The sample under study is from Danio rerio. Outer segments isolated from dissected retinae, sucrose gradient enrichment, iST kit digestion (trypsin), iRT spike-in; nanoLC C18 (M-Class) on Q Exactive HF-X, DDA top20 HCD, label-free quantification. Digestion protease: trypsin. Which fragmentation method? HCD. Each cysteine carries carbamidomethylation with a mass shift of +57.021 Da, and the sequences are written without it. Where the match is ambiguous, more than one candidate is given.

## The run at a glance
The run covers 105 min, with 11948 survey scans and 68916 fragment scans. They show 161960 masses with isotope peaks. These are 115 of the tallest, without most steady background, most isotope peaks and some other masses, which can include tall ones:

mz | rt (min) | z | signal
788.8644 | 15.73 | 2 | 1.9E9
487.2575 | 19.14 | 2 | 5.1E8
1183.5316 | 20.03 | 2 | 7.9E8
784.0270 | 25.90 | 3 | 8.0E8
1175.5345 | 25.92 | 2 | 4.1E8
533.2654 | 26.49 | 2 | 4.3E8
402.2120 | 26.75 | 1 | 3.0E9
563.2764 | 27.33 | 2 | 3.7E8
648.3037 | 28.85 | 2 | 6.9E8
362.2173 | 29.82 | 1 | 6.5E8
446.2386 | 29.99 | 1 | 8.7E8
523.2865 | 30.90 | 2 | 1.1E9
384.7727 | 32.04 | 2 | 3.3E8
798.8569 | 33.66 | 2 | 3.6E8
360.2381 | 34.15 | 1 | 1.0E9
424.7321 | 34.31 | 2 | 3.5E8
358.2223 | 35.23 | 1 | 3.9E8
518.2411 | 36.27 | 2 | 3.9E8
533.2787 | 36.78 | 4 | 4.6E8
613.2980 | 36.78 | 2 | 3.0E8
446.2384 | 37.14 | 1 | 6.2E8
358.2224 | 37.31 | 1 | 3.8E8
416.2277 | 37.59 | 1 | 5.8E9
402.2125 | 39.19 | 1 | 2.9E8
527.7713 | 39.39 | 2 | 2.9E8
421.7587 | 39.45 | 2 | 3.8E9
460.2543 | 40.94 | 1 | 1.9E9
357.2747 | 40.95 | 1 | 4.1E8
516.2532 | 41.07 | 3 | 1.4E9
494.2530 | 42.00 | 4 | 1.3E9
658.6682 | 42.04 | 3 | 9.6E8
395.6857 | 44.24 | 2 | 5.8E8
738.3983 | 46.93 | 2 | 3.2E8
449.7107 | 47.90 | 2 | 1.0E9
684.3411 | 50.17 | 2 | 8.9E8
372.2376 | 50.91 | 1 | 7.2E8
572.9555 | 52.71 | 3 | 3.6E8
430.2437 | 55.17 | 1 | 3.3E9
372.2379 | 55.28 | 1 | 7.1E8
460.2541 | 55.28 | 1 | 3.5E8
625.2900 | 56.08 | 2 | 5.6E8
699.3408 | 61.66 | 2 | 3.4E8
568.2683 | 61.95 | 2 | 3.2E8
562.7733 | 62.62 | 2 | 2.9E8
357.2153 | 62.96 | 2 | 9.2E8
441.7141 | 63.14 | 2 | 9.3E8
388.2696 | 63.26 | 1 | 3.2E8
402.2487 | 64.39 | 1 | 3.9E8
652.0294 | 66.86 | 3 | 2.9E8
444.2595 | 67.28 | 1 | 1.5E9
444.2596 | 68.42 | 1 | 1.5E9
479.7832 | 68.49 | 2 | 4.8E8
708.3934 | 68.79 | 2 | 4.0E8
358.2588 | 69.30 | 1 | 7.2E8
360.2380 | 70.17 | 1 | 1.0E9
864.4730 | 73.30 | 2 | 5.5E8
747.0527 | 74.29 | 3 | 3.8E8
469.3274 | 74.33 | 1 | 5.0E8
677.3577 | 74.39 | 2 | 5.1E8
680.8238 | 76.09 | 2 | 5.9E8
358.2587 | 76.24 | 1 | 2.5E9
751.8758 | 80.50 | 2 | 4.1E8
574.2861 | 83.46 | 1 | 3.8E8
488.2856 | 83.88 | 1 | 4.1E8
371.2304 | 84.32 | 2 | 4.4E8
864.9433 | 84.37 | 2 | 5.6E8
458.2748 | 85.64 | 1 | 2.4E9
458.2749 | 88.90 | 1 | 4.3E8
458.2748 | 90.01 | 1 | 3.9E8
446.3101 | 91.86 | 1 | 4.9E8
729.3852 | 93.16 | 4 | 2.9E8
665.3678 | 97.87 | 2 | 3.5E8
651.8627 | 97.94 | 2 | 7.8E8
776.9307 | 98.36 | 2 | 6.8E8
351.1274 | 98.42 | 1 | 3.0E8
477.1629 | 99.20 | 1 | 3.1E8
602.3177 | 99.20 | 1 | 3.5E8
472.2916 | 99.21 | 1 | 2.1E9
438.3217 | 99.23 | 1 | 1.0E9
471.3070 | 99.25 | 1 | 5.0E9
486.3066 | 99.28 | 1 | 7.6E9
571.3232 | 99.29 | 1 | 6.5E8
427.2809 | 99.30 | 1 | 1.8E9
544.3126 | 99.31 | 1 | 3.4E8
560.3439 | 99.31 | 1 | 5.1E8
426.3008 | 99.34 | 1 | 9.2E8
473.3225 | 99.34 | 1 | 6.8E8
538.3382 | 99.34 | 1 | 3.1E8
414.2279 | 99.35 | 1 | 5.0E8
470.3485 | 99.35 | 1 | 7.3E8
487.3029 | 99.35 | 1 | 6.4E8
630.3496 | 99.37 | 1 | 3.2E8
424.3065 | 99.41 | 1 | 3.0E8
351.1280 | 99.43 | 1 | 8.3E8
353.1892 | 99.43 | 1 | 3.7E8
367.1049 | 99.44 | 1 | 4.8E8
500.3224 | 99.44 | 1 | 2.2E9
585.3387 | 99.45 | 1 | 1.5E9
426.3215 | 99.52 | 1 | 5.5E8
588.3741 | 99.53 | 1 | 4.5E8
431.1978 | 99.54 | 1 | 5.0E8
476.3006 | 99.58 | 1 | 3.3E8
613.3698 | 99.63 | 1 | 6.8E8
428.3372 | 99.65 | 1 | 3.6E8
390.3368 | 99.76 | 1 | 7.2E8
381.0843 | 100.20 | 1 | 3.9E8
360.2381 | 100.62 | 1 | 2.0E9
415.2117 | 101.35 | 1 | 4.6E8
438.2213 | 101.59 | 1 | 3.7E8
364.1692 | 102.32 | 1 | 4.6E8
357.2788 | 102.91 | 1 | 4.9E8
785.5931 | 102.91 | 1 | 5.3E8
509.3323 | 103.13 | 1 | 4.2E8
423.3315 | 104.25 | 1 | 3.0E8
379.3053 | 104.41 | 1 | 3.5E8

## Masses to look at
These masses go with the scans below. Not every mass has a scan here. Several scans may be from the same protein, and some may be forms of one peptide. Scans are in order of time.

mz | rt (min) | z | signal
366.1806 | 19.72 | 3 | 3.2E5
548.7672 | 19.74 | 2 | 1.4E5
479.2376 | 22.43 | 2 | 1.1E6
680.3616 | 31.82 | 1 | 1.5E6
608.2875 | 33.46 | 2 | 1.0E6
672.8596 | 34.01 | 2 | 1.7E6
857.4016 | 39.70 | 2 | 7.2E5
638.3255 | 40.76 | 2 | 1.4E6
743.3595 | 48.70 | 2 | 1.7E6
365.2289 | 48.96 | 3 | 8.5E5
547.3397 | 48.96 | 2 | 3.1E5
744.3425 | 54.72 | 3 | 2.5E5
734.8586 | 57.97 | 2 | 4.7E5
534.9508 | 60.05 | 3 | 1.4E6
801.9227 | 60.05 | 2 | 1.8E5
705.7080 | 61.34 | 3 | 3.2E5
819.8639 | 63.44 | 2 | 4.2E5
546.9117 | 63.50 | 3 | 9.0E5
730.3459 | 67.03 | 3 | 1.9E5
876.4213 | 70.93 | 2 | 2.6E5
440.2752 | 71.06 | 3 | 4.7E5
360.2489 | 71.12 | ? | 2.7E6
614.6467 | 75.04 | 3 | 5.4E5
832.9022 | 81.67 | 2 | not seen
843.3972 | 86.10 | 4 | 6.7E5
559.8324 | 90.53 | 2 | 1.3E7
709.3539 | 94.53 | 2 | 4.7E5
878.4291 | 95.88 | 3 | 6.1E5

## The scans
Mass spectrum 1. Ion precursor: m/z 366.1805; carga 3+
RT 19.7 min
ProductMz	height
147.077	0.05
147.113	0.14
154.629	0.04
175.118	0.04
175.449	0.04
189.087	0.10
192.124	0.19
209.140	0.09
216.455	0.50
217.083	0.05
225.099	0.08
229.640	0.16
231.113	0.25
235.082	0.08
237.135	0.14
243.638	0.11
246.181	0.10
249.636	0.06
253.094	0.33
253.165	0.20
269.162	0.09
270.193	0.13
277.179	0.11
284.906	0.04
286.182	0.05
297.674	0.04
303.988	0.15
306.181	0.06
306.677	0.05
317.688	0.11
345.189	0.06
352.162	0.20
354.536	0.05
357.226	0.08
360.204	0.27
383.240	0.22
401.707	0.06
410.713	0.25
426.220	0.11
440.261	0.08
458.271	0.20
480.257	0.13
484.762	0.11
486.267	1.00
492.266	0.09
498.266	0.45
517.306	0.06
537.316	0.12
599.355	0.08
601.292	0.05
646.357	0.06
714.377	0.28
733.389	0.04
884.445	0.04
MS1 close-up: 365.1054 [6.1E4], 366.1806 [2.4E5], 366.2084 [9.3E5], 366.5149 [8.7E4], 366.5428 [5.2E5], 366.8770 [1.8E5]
Match: EFSSEDRVK (prob. 90%)
Annotation: {"147.113": "y_1", "246.181": "y_2", "401.707": "y_7-H2O²⁺", "410.713": "y_7²⁺", "517.306": "y_4", "646.357": "y_5", "733.389": "y_6"}

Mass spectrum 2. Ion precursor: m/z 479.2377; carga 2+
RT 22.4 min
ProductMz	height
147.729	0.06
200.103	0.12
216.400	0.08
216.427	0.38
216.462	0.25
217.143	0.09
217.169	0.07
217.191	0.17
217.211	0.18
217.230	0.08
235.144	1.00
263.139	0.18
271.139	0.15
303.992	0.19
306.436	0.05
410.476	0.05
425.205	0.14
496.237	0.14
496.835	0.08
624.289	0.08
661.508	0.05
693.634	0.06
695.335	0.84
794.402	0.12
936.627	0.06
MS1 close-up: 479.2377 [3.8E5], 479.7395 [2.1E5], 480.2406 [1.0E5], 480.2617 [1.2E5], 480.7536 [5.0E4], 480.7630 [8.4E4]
Match: YVAQAYDK (prob. 99%)
Annotation: {"200.103": "int. AQ", "235.144": "a_2", "263.139": "b_2", "271.139": "int. AQA", "425.205": "y_3", "496.237": "y_4", "624.289": "y_5", "695.335": "y_6", "794.402": "y_7"}

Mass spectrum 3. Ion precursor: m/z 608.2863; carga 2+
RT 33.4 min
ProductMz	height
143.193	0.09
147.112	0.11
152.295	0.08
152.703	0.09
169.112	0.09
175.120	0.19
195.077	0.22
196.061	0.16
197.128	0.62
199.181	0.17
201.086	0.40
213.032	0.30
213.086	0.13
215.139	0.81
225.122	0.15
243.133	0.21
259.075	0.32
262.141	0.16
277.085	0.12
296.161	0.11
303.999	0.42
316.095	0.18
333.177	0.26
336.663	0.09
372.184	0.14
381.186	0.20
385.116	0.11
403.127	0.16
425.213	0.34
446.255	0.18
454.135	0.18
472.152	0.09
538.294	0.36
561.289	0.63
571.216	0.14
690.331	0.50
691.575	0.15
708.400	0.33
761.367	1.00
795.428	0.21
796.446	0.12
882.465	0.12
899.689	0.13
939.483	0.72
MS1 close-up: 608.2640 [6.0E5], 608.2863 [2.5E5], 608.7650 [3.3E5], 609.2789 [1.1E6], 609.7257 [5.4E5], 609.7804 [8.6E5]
Match: EM[Oxidation]GSSVALYSR (prob. 99%)
Annotation: {"175.120": "y_1", "213.086": "b_2-CH4SO", "259.075": "b_2-H2O", "277.085": "b_2", "296.161": "y_5-H2O²⁺", "316.095": "b_3-H2O", "403.127": "b_4-H2O", "425.213": "y_3", "538.294": "y_4", "708.400": "y_6", "795.428": "y_7", "882.465": "y_8", "939.483": "y_9"}

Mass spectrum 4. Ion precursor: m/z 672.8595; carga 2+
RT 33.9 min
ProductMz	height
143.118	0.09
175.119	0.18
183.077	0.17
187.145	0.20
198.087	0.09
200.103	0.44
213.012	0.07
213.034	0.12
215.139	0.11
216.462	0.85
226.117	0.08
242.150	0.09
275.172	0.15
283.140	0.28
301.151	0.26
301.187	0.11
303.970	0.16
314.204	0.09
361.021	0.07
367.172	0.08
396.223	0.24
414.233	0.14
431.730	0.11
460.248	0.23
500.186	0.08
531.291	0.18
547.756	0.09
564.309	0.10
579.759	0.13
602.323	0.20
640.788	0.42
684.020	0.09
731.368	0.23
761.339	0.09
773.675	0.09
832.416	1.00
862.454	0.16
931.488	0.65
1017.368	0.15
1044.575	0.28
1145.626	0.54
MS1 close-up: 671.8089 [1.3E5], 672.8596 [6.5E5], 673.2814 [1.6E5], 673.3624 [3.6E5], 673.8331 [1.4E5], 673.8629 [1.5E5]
Match: AQTLVTEAAGQGAK (prob. 99%)
Annotation: {"183.077": "b_2-NH3", "187.145": "int. TL-CO", "200.103": "b_2", "215.139": "int. TL", "275.172": "y_3", "283.140": "b_3-H2O", "301.151": "b_3", "396.223": "b_4-H2O", "414.233": "b_4", "460.248": "y_5", "531.291": "y_6", "564.309": "y_12-H2O²⁺", "602.323": "y_7", "731.368": "y_8", "832.416": "y_9", "931.488": "y_10", "1044.575": "y_11", "1145.626": "y_12"}

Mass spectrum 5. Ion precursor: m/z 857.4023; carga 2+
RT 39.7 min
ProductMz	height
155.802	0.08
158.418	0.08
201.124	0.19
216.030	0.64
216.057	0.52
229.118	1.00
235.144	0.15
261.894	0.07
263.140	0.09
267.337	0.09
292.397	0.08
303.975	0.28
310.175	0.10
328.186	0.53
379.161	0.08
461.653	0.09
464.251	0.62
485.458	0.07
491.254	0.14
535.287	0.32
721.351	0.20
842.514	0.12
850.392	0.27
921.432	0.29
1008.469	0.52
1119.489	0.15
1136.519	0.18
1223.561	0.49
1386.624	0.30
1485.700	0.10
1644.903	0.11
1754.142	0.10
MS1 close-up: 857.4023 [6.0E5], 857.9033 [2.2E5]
Match: VEVYSQSAEADAPGYK (prob. 99%)
Annotation: {"201.124": "a_2", "229.118": "b_2", "235.144": "int. VY-CO", "263.140": "int. VY", "310.175": "y_2", "328.186": "b_3", "379.161": "int. YSQ", "464.251": "y_4", "491.254": "b_4", "535.287": "y_5", "721.351": "y_7", "850.392": "y_8", "921.432": "y_9", "1008.469": "y_10", "1119.489": "y_11-NH3", "1136.519": "y_11", "1223.561": "y_12", "1386.624": "y_13", "1485.700": "y_14"}

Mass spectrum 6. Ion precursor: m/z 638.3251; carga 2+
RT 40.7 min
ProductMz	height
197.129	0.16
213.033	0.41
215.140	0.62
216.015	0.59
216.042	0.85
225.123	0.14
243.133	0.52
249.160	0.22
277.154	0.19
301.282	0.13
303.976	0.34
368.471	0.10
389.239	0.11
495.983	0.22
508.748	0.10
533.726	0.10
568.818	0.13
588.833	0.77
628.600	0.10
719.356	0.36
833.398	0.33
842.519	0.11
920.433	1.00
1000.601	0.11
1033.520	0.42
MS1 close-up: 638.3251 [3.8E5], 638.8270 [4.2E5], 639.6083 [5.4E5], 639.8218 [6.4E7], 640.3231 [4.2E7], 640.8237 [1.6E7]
Match: ELISNGSDALEK (prob. 85%)
Annotation: {"215.140": "a_2", "225.123": "b_2-H2O", "243.133": "b_2", "389.239": "y_3", "508.748": "y_10-NH3²⁺", "719.356": "y_7", "833.398": "y_8", "920.433": "y_9", "1033.520": "y_10"}

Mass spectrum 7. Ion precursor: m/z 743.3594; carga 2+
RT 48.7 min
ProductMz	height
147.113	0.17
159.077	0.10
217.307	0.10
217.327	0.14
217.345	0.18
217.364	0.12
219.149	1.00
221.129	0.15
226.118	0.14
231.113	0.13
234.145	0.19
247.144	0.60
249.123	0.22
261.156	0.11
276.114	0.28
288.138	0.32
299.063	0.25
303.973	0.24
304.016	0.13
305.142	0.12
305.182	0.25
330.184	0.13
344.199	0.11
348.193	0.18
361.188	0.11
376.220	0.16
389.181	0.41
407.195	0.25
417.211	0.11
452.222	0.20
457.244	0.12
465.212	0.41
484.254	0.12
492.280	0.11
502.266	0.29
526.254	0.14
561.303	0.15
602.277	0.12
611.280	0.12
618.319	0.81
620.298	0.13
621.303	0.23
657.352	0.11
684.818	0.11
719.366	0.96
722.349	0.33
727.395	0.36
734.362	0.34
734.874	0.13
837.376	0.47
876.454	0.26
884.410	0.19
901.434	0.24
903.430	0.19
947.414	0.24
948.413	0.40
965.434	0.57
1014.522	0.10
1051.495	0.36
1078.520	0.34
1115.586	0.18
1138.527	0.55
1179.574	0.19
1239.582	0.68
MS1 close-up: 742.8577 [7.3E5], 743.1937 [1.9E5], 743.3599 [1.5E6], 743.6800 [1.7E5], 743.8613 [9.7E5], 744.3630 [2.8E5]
Match: GTFTIQDTGVGM[Oxidation]NK selected as M+1 (prob. 99%)
Annotation: {"147.113": "y_1", "159.077": "b_2", "261.156": "y_2", "288.138": "b_3-H2O", "389.181": "b_4-H2O", "407.195": "b_4", "465.212": "y_4", "502.266": "b_5-H2O", "621.303": "y_6", "722.349": "y_7", "837.376": "y_8", "901.434": "y_9-CH4SO", "903.430": "b_9-H2O", "947.414": "y_9-H2O", "948.413": "y_9-NH3", "965.434": "y_9", "1014.522": "y_10-CH4SO", "1078.520": "y_10", "1179.574": "y_11"}

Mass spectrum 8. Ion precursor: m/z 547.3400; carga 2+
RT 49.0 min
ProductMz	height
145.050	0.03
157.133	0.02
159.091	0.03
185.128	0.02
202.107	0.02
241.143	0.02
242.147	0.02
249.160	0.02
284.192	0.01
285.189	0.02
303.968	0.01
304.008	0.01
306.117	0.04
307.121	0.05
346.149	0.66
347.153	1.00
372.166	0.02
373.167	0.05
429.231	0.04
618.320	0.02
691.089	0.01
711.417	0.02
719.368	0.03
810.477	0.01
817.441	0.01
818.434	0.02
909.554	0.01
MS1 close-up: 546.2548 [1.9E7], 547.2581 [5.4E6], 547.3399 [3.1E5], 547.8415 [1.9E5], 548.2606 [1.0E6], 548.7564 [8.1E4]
Match: LAVVQLHVSK (prob. 90%)
Annotation: {"157.133": "a_2", "185.128": "b_2", "284.192": "b_3", "711.417": "y_6", "810.477": "y_7", "909.554": "y_8"}

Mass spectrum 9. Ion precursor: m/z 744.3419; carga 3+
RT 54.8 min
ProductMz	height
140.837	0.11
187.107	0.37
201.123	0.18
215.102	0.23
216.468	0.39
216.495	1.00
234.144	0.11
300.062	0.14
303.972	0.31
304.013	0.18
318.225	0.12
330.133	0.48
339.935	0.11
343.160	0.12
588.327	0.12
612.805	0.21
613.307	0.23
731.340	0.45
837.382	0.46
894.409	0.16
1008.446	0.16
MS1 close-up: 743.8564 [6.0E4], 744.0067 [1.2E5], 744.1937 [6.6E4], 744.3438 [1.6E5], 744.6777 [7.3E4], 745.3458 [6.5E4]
Match: DVDLNPDPNEIQSHCYVSK selected as M+1 (prob. 90%)
Annotation: {"187.107": "a_2", "215.102": "b_2", "234.144": "y_2", "330.133": "b_3", "343.160": "int. DLN", "731.340": "y_12²⁺", "837.382": "y_14²⁺", "894.409": "y_15²⁺", "1008.446": "y_8"}

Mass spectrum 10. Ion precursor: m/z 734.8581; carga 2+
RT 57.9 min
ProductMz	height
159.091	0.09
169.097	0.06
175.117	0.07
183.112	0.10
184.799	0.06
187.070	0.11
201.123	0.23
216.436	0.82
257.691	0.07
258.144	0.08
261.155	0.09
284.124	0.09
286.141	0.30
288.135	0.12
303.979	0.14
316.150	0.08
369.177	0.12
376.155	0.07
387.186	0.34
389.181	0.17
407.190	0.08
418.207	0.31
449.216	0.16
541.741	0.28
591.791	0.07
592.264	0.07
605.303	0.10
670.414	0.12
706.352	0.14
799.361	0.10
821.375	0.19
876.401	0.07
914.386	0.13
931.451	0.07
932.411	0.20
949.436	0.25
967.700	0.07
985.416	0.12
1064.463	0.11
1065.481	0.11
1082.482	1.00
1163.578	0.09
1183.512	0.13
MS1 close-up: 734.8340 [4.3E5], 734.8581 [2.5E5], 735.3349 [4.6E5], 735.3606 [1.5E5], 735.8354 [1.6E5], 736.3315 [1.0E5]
Match: GTFTIQDTGVGMNK (prob. 99%)
Annotation: {"258.144": "int. TGV", "261.155": "y_2", "288.135": "b_3-H2O", "389.181": "b_4-H2O", "407.190": "b_4", "449.216": "y_4", "605.303": "y_6", "706.352": "y_7", "821.375": "y_8", "932.411": "y_9-NH3", "949.436": "y_9", "1163.578": "y_11"}

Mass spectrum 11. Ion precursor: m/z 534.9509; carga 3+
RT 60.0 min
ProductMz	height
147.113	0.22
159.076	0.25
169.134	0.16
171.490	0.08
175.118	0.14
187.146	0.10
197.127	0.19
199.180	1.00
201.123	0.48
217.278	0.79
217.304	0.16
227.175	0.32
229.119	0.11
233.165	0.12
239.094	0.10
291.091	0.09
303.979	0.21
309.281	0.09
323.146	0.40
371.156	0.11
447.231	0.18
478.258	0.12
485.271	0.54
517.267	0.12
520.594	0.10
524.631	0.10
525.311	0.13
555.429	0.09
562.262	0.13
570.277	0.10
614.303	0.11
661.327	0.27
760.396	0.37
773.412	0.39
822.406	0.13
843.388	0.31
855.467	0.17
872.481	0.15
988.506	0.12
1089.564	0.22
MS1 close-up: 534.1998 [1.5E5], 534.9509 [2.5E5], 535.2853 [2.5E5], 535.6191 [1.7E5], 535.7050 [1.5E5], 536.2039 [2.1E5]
Match: LISAETDIVVDHYK (prob. 99%)
Annotation: {"147.113": "y_1", "199.180": "a_2", "227.175": "b_2", "447.231": "y_3", "562.262": "y_4", "661.327": "y_5", "760.396": "y_6", "855.467": "y_7-H2O", "988.506": "y_8", "1089.564": "y_9"}

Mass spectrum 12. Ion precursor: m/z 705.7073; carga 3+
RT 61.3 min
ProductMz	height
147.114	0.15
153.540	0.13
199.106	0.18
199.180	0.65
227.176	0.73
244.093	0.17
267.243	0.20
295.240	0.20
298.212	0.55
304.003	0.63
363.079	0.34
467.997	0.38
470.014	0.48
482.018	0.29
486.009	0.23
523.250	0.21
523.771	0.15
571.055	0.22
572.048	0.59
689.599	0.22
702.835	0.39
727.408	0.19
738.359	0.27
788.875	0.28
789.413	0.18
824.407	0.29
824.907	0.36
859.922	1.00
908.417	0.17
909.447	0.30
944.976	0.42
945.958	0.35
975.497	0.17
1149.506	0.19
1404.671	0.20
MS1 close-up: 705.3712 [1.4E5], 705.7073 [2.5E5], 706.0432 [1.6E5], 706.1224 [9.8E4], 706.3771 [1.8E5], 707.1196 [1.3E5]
Match: LLAVAATAPSDSPNREEVFK (prob. 90%)
Annotation: {"147.114": "y_1", "199.180": "a_2", "227.176": "b_2", "298.212": "b_3", "702.835": "y_12²⁺", "738.359": "y_13²⁺", "788.875": "y_14²⁺", "789.413": "y_6-H2O", "824.407": "y_15²⁺", "824.907": "y_15²⁺ iso1", "859.922": "y_16²⁺", "909.447": "y_17²⁺", "944.976": "y_18²⁺", "1404.671": "y_12"}

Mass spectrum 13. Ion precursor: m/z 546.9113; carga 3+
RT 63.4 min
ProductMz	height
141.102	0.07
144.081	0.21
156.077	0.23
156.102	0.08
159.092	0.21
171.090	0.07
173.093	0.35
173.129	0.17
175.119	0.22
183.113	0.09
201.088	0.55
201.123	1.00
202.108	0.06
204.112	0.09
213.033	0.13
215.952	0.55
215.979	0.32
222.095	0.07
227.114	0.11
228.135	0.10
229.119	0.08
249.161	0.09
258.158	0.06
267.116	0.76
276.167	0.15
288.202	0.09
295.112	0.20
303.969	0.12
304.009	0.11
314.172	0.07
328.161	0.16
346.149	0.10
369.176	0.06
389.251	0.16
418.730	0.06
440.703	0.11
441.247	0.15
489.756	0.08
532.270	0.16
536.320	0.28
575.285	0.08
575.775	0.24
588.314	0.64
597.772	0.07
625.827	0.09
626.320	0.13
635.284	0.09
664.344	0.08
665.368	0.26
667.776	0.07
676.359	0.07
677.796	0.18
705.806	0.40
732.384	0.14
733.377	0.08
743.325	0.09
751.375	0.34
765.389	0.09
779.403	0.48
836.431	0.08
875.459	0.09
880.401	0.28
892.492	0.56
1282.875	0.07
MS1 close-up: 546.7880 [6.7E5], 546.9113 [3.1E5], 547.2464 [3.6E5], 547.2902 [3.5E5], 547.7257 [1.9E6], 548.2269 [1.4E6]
Match: DISEWQHEEFYR (prob. 90%)
Annotation: {"159.092": "imm. W", "175.119": "y_1", "201.123": "a_2", "229.119": "b_2", "440.703": "y_6²⁺", "597.772": "y_8²⁺", "705.806": "y_10²⁺", "880.401": "y_6"}
Likely also present: AELNEFLTR (2+, m/z 546.79): b_2 201.088, y_2 276.167, b_3 314.172, y_3 389.251, y_4 536.320, y_5 665.368, y_6 779.403, y_7 892.492

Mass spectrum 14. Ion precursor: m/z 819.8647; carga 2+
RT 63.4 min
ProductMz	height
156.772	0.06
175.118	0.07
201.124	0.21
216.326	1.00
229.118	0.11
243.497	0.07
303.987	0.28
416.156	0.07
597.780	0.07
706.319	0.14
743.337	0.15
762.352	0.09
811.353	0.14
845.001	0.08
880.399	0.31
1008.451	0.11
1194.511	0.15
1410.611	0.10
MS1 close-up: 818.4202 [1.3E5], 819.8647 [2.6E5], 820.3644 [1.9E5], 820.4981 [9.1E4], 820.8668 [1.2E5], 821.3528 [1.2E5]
Same neutral mass as scan 13, in a different charge state and at about the same time. Shared peaks include that scan's b_2, y_1, y_6 and y_8²⁺.
Match: DISEWQHEEFYR (prob. 99%)
Annotation: {"175.118": "y_1", "201.124": "a_2", "229.118": "b_2", "597.780": "y_8²⁺", "743.337": "y_5", "762.352": "y_11²⁺", "811.353": "prec-NH3²⁺", "880.399": "y_6", "1008.451": "y_7", "1194.511": "y_8", "1410.611": "y_10"}

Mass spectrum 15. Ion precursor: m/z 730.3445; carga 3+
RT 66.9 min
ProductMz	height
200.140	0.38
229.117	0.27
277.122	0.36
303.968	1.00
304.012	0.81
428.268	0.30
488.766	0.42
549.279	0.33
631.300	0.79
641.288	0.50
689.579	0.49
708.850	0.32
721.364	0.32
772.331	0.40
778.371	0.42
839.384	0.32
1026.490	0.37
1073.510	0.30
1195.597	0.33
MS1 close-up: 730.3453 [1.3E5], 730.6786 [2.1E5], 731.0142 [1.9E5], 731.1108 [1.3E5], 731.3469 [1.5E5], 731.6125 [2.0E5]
Match: FESSALPAGQQTSLMEYSSR (prob. 60%)
Annotation: {"277.122": "b_2", "641.288": "y_5", "772.331": "y_6", "1073.510": "y_9"}

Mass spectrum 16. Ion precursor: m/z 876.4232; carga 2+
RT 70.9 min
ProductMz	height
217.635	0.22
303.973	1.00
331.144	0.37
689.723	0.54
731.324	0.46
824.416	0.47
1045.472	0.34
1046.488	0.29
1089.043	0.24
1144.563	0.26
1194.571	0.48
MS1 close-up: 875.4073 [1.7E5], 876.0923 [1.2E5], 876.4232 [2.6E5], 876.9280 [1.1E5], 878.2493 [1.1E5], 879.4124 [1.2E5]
Match: CGIYLVGGSIPEEDGGK selected as M+1 (prob. 90%)
Annotation: {"331.144": "b_3", "731.324": "y_7", "1045.472": "y_11", "1144.563": "y_12"}

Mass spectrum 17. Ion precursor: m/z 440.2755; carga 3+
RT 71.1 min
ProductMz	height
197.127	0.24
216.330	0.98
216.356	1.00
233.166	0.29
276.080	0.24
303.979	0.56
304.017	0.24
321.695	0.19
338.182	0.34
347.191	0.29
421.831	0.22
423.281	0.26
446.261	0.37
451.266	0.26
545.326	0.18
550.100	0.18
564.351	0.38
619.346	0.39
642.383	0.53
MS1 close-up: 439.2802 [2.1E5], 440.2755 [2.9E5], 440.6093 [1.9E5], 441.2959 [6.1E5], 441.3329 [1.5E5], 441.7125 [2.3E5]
Match: ISHLILPVVAEK (prob. 99%)
Annotation: {"321.695": "y_6²⁺", "338.182": "b_3", "347.191": "y_3", "446.261": "y_4", "451.266": "b_4", "545.326": "y_5", "564.351": "b_5", "642.383": "y_6"}

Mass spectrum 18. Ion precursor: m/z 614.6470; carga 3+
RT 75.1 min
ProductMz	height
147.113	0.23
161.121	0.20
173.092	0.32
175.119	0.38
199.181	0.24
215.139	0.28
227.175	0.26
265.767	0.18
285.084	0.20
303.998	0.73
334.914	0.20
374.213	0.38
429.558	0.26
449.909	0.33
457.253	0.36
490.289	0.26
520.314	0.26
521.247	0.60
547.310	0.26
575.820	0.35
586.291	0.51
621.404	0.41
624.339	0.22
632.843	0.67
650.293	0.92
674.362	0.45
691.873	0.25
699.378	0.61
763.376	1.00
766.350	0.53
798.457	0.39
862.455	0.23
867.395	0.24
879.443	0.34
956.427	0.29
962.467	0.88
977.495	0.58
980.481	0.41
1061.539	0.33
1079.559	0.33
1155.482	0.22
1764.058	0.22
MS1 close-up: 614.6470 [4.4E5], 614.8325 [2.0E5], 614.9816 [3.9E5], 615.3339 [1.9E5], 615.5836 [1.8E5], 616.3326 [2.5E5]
Match: LDTHPAMITVLEM[Oxidation]GAAR (prob. 99%)
Annotation: {"175.119": "y_1", "374.213": "y_4", "457.253": "y_5-CH4SO", "521.247": "y_5", "586.291": "y_6-CH4SO", "650.293": "y_6", "699.378": "y_7-CH4SO", "763.376": "y_7", "766.350": "b_7", "862.455": "y_8", "879.443": "b_8", "962.467": "b_9-H2O", "980.481": "b_9", "1061.539": "b_10-H2O", "1079.559": "b_10"}

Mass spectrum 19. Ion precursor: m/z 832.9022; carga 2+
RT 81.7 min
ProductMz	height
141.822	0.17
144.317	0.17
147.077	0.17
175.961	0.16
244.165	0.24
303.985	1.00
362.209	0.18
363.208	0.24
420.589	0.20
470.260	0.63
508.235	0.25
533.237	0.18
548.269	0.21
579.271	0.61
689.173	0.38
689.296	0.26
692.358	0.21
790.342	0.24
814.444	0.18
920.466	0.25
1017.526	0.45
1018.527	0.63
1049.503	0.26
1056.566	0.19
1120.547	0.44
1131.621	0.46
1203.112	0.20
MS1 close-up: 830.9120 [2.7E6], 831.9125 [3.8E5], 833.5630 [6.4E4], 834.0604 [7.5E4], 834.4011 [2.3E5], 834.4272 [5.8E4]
Match: LSSEQAEDLLAWM[Oxidation]R (prob. 90%)
Annotation: {"508.235": "y_3", "579.271": "y_4", "692.358": "y_5", "920.466": "y_7", "1049.503": "y_8", "1120.547": "y_9"}

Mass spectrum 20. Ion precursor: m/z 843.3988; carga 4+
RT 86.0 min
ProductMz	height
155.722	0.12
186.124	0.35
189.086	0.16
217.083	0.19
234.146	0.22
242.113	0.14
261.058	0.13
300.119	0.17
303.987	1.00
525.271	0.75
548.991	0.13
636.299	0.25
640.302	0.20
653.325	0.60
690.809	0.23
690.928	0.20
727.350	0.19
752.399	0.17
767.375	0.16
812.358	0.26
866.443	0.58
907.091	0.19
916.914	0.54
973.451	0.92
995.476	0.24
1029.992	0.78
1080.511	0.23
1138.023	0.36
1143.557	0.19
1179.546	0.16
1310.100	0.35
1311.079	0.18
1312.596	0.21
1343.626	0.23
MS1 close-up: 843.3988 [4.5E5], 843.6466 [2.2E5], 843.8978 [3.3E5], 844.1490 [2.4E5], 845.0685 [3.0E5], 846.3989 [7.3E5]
Match: STQQHTEPAEEETLHNIITDTENVQGSFSK (prob. 90%)
Annotation: {"189.086": "b_2", "217.083": "int. TD", "234.146": "y_2", "300.119": "b_3-NH3", "525.271": "y_5", "636.299": "y_6-NH3", "653.325": "y_6", "752.399": "y_7", "812.358": "b_7", "866.443": "y_8", "916.914": "b_16²⁺", "973.451": "b_17²⁺", "995.476": "y_9", "1029.992": "b_18²⁺", "1080.511": "b_19²⁺", "1138.023": "b_20²⁺", "1179.546": "b_21-H2O²⁺", "1310.100": "b_23²⁺", "1312.596": "y_12"}

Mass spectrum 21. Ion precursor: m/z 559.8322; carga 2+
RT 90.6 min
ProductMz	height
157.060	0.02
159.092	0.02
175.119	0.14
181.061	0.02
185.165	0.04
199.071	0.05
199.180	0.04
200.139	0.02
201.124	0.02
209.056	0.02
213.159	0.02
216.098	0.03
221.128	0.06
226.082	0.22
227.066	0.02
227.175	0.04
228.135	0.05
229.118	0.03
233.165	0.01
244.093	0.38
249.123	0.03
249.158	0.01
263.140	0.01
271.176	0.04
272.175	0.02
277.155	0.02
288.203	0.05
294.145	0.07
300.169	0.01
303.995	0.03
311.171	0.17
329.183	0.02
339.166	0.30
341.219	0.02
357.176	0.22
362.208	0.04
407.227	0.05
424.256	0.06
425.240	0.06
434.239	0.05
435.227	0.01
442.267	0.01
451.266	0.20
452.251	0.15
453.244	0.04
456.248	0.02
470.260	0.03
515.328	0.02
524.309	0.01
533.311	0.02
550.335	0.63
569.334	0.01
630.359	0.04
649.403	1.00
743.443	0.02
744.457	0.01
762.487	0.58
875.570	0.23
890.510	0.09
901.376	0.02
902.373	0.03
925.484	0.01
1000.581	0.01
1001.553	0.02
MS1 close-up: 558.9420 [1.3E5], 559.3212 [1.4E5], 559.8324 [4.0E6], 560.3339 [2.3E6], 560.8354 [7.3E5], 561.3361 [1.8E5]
Match: ENLLVVYLR (prob. 99%)
Annotation: {"175.119": "y_1", "185.165": "int. LV-CO", "199.180": "int. LL-CO", "213.159": "int. LV", "216.098": "a_2", "226.082": "b_2-H2O", "227.066": "b_2-NH3", "227.175": "int. LL", "244.093": "b_2", "249.158": "int. YL-CO", "263.140": "int. VY", "271.176": "y_2-NH3", "277.155": "int. YL", "288.203": "y_2", "329.183": "a_3", "339.166": "b_3-H2O", "341.219": "int. NLL", "357.176": "b_3", "362.208": "int. VVY", "434.239": "y_3-NH3", "442.267": "a_4", "451.266": "y_3", "452.251": "b_4-H2O", "470.260": "b_4", "533.311": "y_4-NH3", "550.335": "y_4", "569.334": "b_5", "649.403": "y_5", "762.487": "y_6", "875.570": "y_7"}
Likely also present: VQFLDLNLR (2+, m/z 559.32): b_2 228.135, y_4 515.328, y_5 630.359, y_6 743.443, y_7 890.510

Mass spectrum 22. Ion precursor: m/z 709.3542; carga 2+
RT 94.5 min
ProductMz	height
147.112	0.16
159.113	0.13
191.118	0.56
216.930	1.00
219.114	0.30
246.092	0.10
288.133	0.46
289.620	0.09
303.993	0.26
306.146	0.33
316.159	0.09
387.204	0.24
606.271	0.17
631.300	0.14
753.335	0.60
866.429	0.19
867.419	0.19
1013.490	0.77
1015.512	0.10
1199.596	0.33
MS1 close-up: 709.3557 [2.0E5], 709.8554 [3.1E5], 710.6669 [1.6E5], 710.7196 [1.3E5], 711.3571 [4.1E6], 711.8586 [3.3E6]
Match: AFSVFLFNSEEK (prob. 99%)
Annotation: {"147.112": "y_1", "191.118": "a_2", "219.114": "b_2", "288.133": "b_3-H2O", "306.146": "b_3", "387.204": "b_4-H2O", "606.271": "y_5", "753.335": "y_6", "866.429": "y_7", "1013.490": "b_9", "1199.596": "y_10"}

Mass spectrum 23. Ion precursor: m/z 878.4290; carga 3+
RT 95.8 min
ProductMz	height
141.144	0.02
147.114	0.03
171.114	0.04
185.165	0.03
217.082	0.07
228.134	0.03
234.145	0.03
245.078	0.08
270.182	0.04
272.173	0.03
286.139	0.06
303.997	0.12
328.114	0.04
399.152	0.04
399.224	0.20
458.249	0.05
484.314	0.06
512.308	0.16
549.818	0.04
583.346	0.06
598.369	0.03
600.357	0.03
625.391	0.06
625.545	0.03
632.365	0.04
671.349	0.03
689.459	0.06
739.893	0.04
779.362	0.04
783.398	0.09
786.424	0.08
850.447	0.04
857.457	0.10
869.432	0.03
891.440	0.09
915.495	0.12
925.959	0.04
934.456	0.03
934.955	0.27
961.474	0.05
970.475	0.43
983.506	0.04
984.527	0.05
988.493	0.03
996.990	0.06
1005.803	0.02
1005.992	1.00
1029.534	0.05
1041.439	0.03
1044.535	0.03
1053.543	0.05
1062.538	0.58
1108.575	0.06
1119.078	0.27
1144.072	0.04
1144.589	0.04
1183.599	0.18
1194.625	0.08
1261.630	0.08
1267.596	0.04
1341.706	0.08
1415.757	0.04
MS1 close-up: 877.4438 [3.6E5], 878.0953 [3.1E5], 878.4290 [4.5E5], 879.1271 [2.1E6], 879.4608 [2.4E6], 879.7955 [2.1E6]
Match: DETASYVAWGHSSVINPWGEVISK selected as M+1 (prob. 90%)
Annotation: {"147.114": "y_1", "217.082": "a_2", "234.145": "y_2", "245.078": "b_2", "328.114": "b_3-H2O", "399.152": "b_4-H2O", "458.249": "y_8²⁺", "632.365": "y_6", "915.495": "y_8", "983.506": "y_18²⁺", "1029.534": "y_9", "1108.575": "y_20²⁺", "1144.072": "y_21²⁺", "1194.625": "y_22²⁺", "1415.757": "y_13"}

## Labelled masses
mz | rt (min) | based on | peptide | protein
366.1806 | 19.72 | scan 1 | EFSSEDRVK | trap1
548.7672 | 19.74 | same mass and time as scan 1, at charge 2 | EFSSEDRVK | trap1
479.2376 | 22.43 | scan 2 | YVAQAYDK | trap1
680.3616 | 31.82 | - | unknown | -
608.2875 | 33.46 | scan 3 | EM[Oxidation]GSSVALYSR | trap1
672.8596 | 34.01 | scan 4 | AQTLVTEAAGQGAK | a variant or close relative of nit2
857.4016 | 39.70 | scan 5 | VEVYSQSAEADAPGYK | trap1
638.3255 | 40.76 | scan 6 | ELISNGSDALEK | trap1
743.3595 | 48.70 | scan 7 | GTFTIQDTGVGM[Oxidation]NK selected as M+1 | trap1
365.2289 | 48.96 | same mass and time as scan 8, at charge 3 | LAVVQLHVSK | nit2
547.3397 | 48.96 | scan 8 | LAVVQLHVSK | nit2
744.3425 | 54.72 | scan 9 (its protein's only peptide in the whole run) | DVDLNPDPNEIQSHCYVSK selected as M+1 | idi1 (rests on one peptide)
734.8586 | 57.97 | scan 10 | GTFTIQDTGVGMNK | trap1
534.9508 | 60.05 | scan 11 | LISAETDIVVDHYK | trap1
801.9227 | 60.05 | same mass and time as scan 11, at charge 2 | LISAETDIVVDHYK | trap1
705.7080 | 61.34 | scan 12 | LLAVAATAPSDSPNREEVFK | vclb
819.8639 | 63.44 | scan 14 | DISEWQHEEFYR | trap1
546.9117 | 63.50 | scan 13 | DISEWQHEEFYR | trap1
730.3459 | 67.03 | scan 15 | FESSALPAGQQTSLMEYSSR (uncertain) | trap1, if the peptide is right
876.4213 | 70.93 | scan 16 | CGIYLVGGSIPEEDGGK selected as M+1 | nit2
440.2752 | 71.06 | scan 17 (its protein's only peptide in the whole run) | ISHLILPVVAEK | Uncharacterized protein isoform X1 (A0AC58G714) (rests on one peptide)
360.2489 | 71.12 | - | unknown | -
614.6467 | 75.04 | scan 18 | LDTHPAMITVLEM[Oxidation]GAAR | trap1
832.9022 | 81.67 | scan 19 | LSSEQAEDLLAWM[Oxidation]R | trap1
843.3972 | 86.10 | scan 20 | STQQHTEPAEEETLHNIITDTENVQGSFSK | trap1
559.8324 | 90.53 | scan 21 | ENLLVVYLR | plekhb1
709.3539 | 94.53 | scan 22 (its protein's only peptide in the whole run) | AFSVFLFNSEEK | idi1 (rests on one peptide)
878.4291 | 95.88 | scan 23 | DETASYVAWGHSSVINPWGEVISK selected as M+1 | nit2

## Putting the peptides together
- Scans 1, 2, 3, 5, 6, 7, 10, 11, 13, 14, 18, 19 and 20: 11 peptides of Heat shock protein 75 kDa, mitochondrial (trap1, A0A2R8RKV0). These scans cover residues 136-165, 193-204, 230-243, 293-308, 341-349, 383-402, 436-446, 625-638, 652-665 and 681-697 of its 782 residues. Scan 15 may belong here too.
- Scans 4, 8, 16 and 23: 4 peptides of Omega-amidase NIT2 (nit2, Q4VBV9) or of its close relatives.
- Scans 9 and 22: 2 peptides of isopentenyl-diphosphate Delta-isomerase (idi1, F1QVG2). These scans cover residues 104-115 and 209-227 of its 278 residues.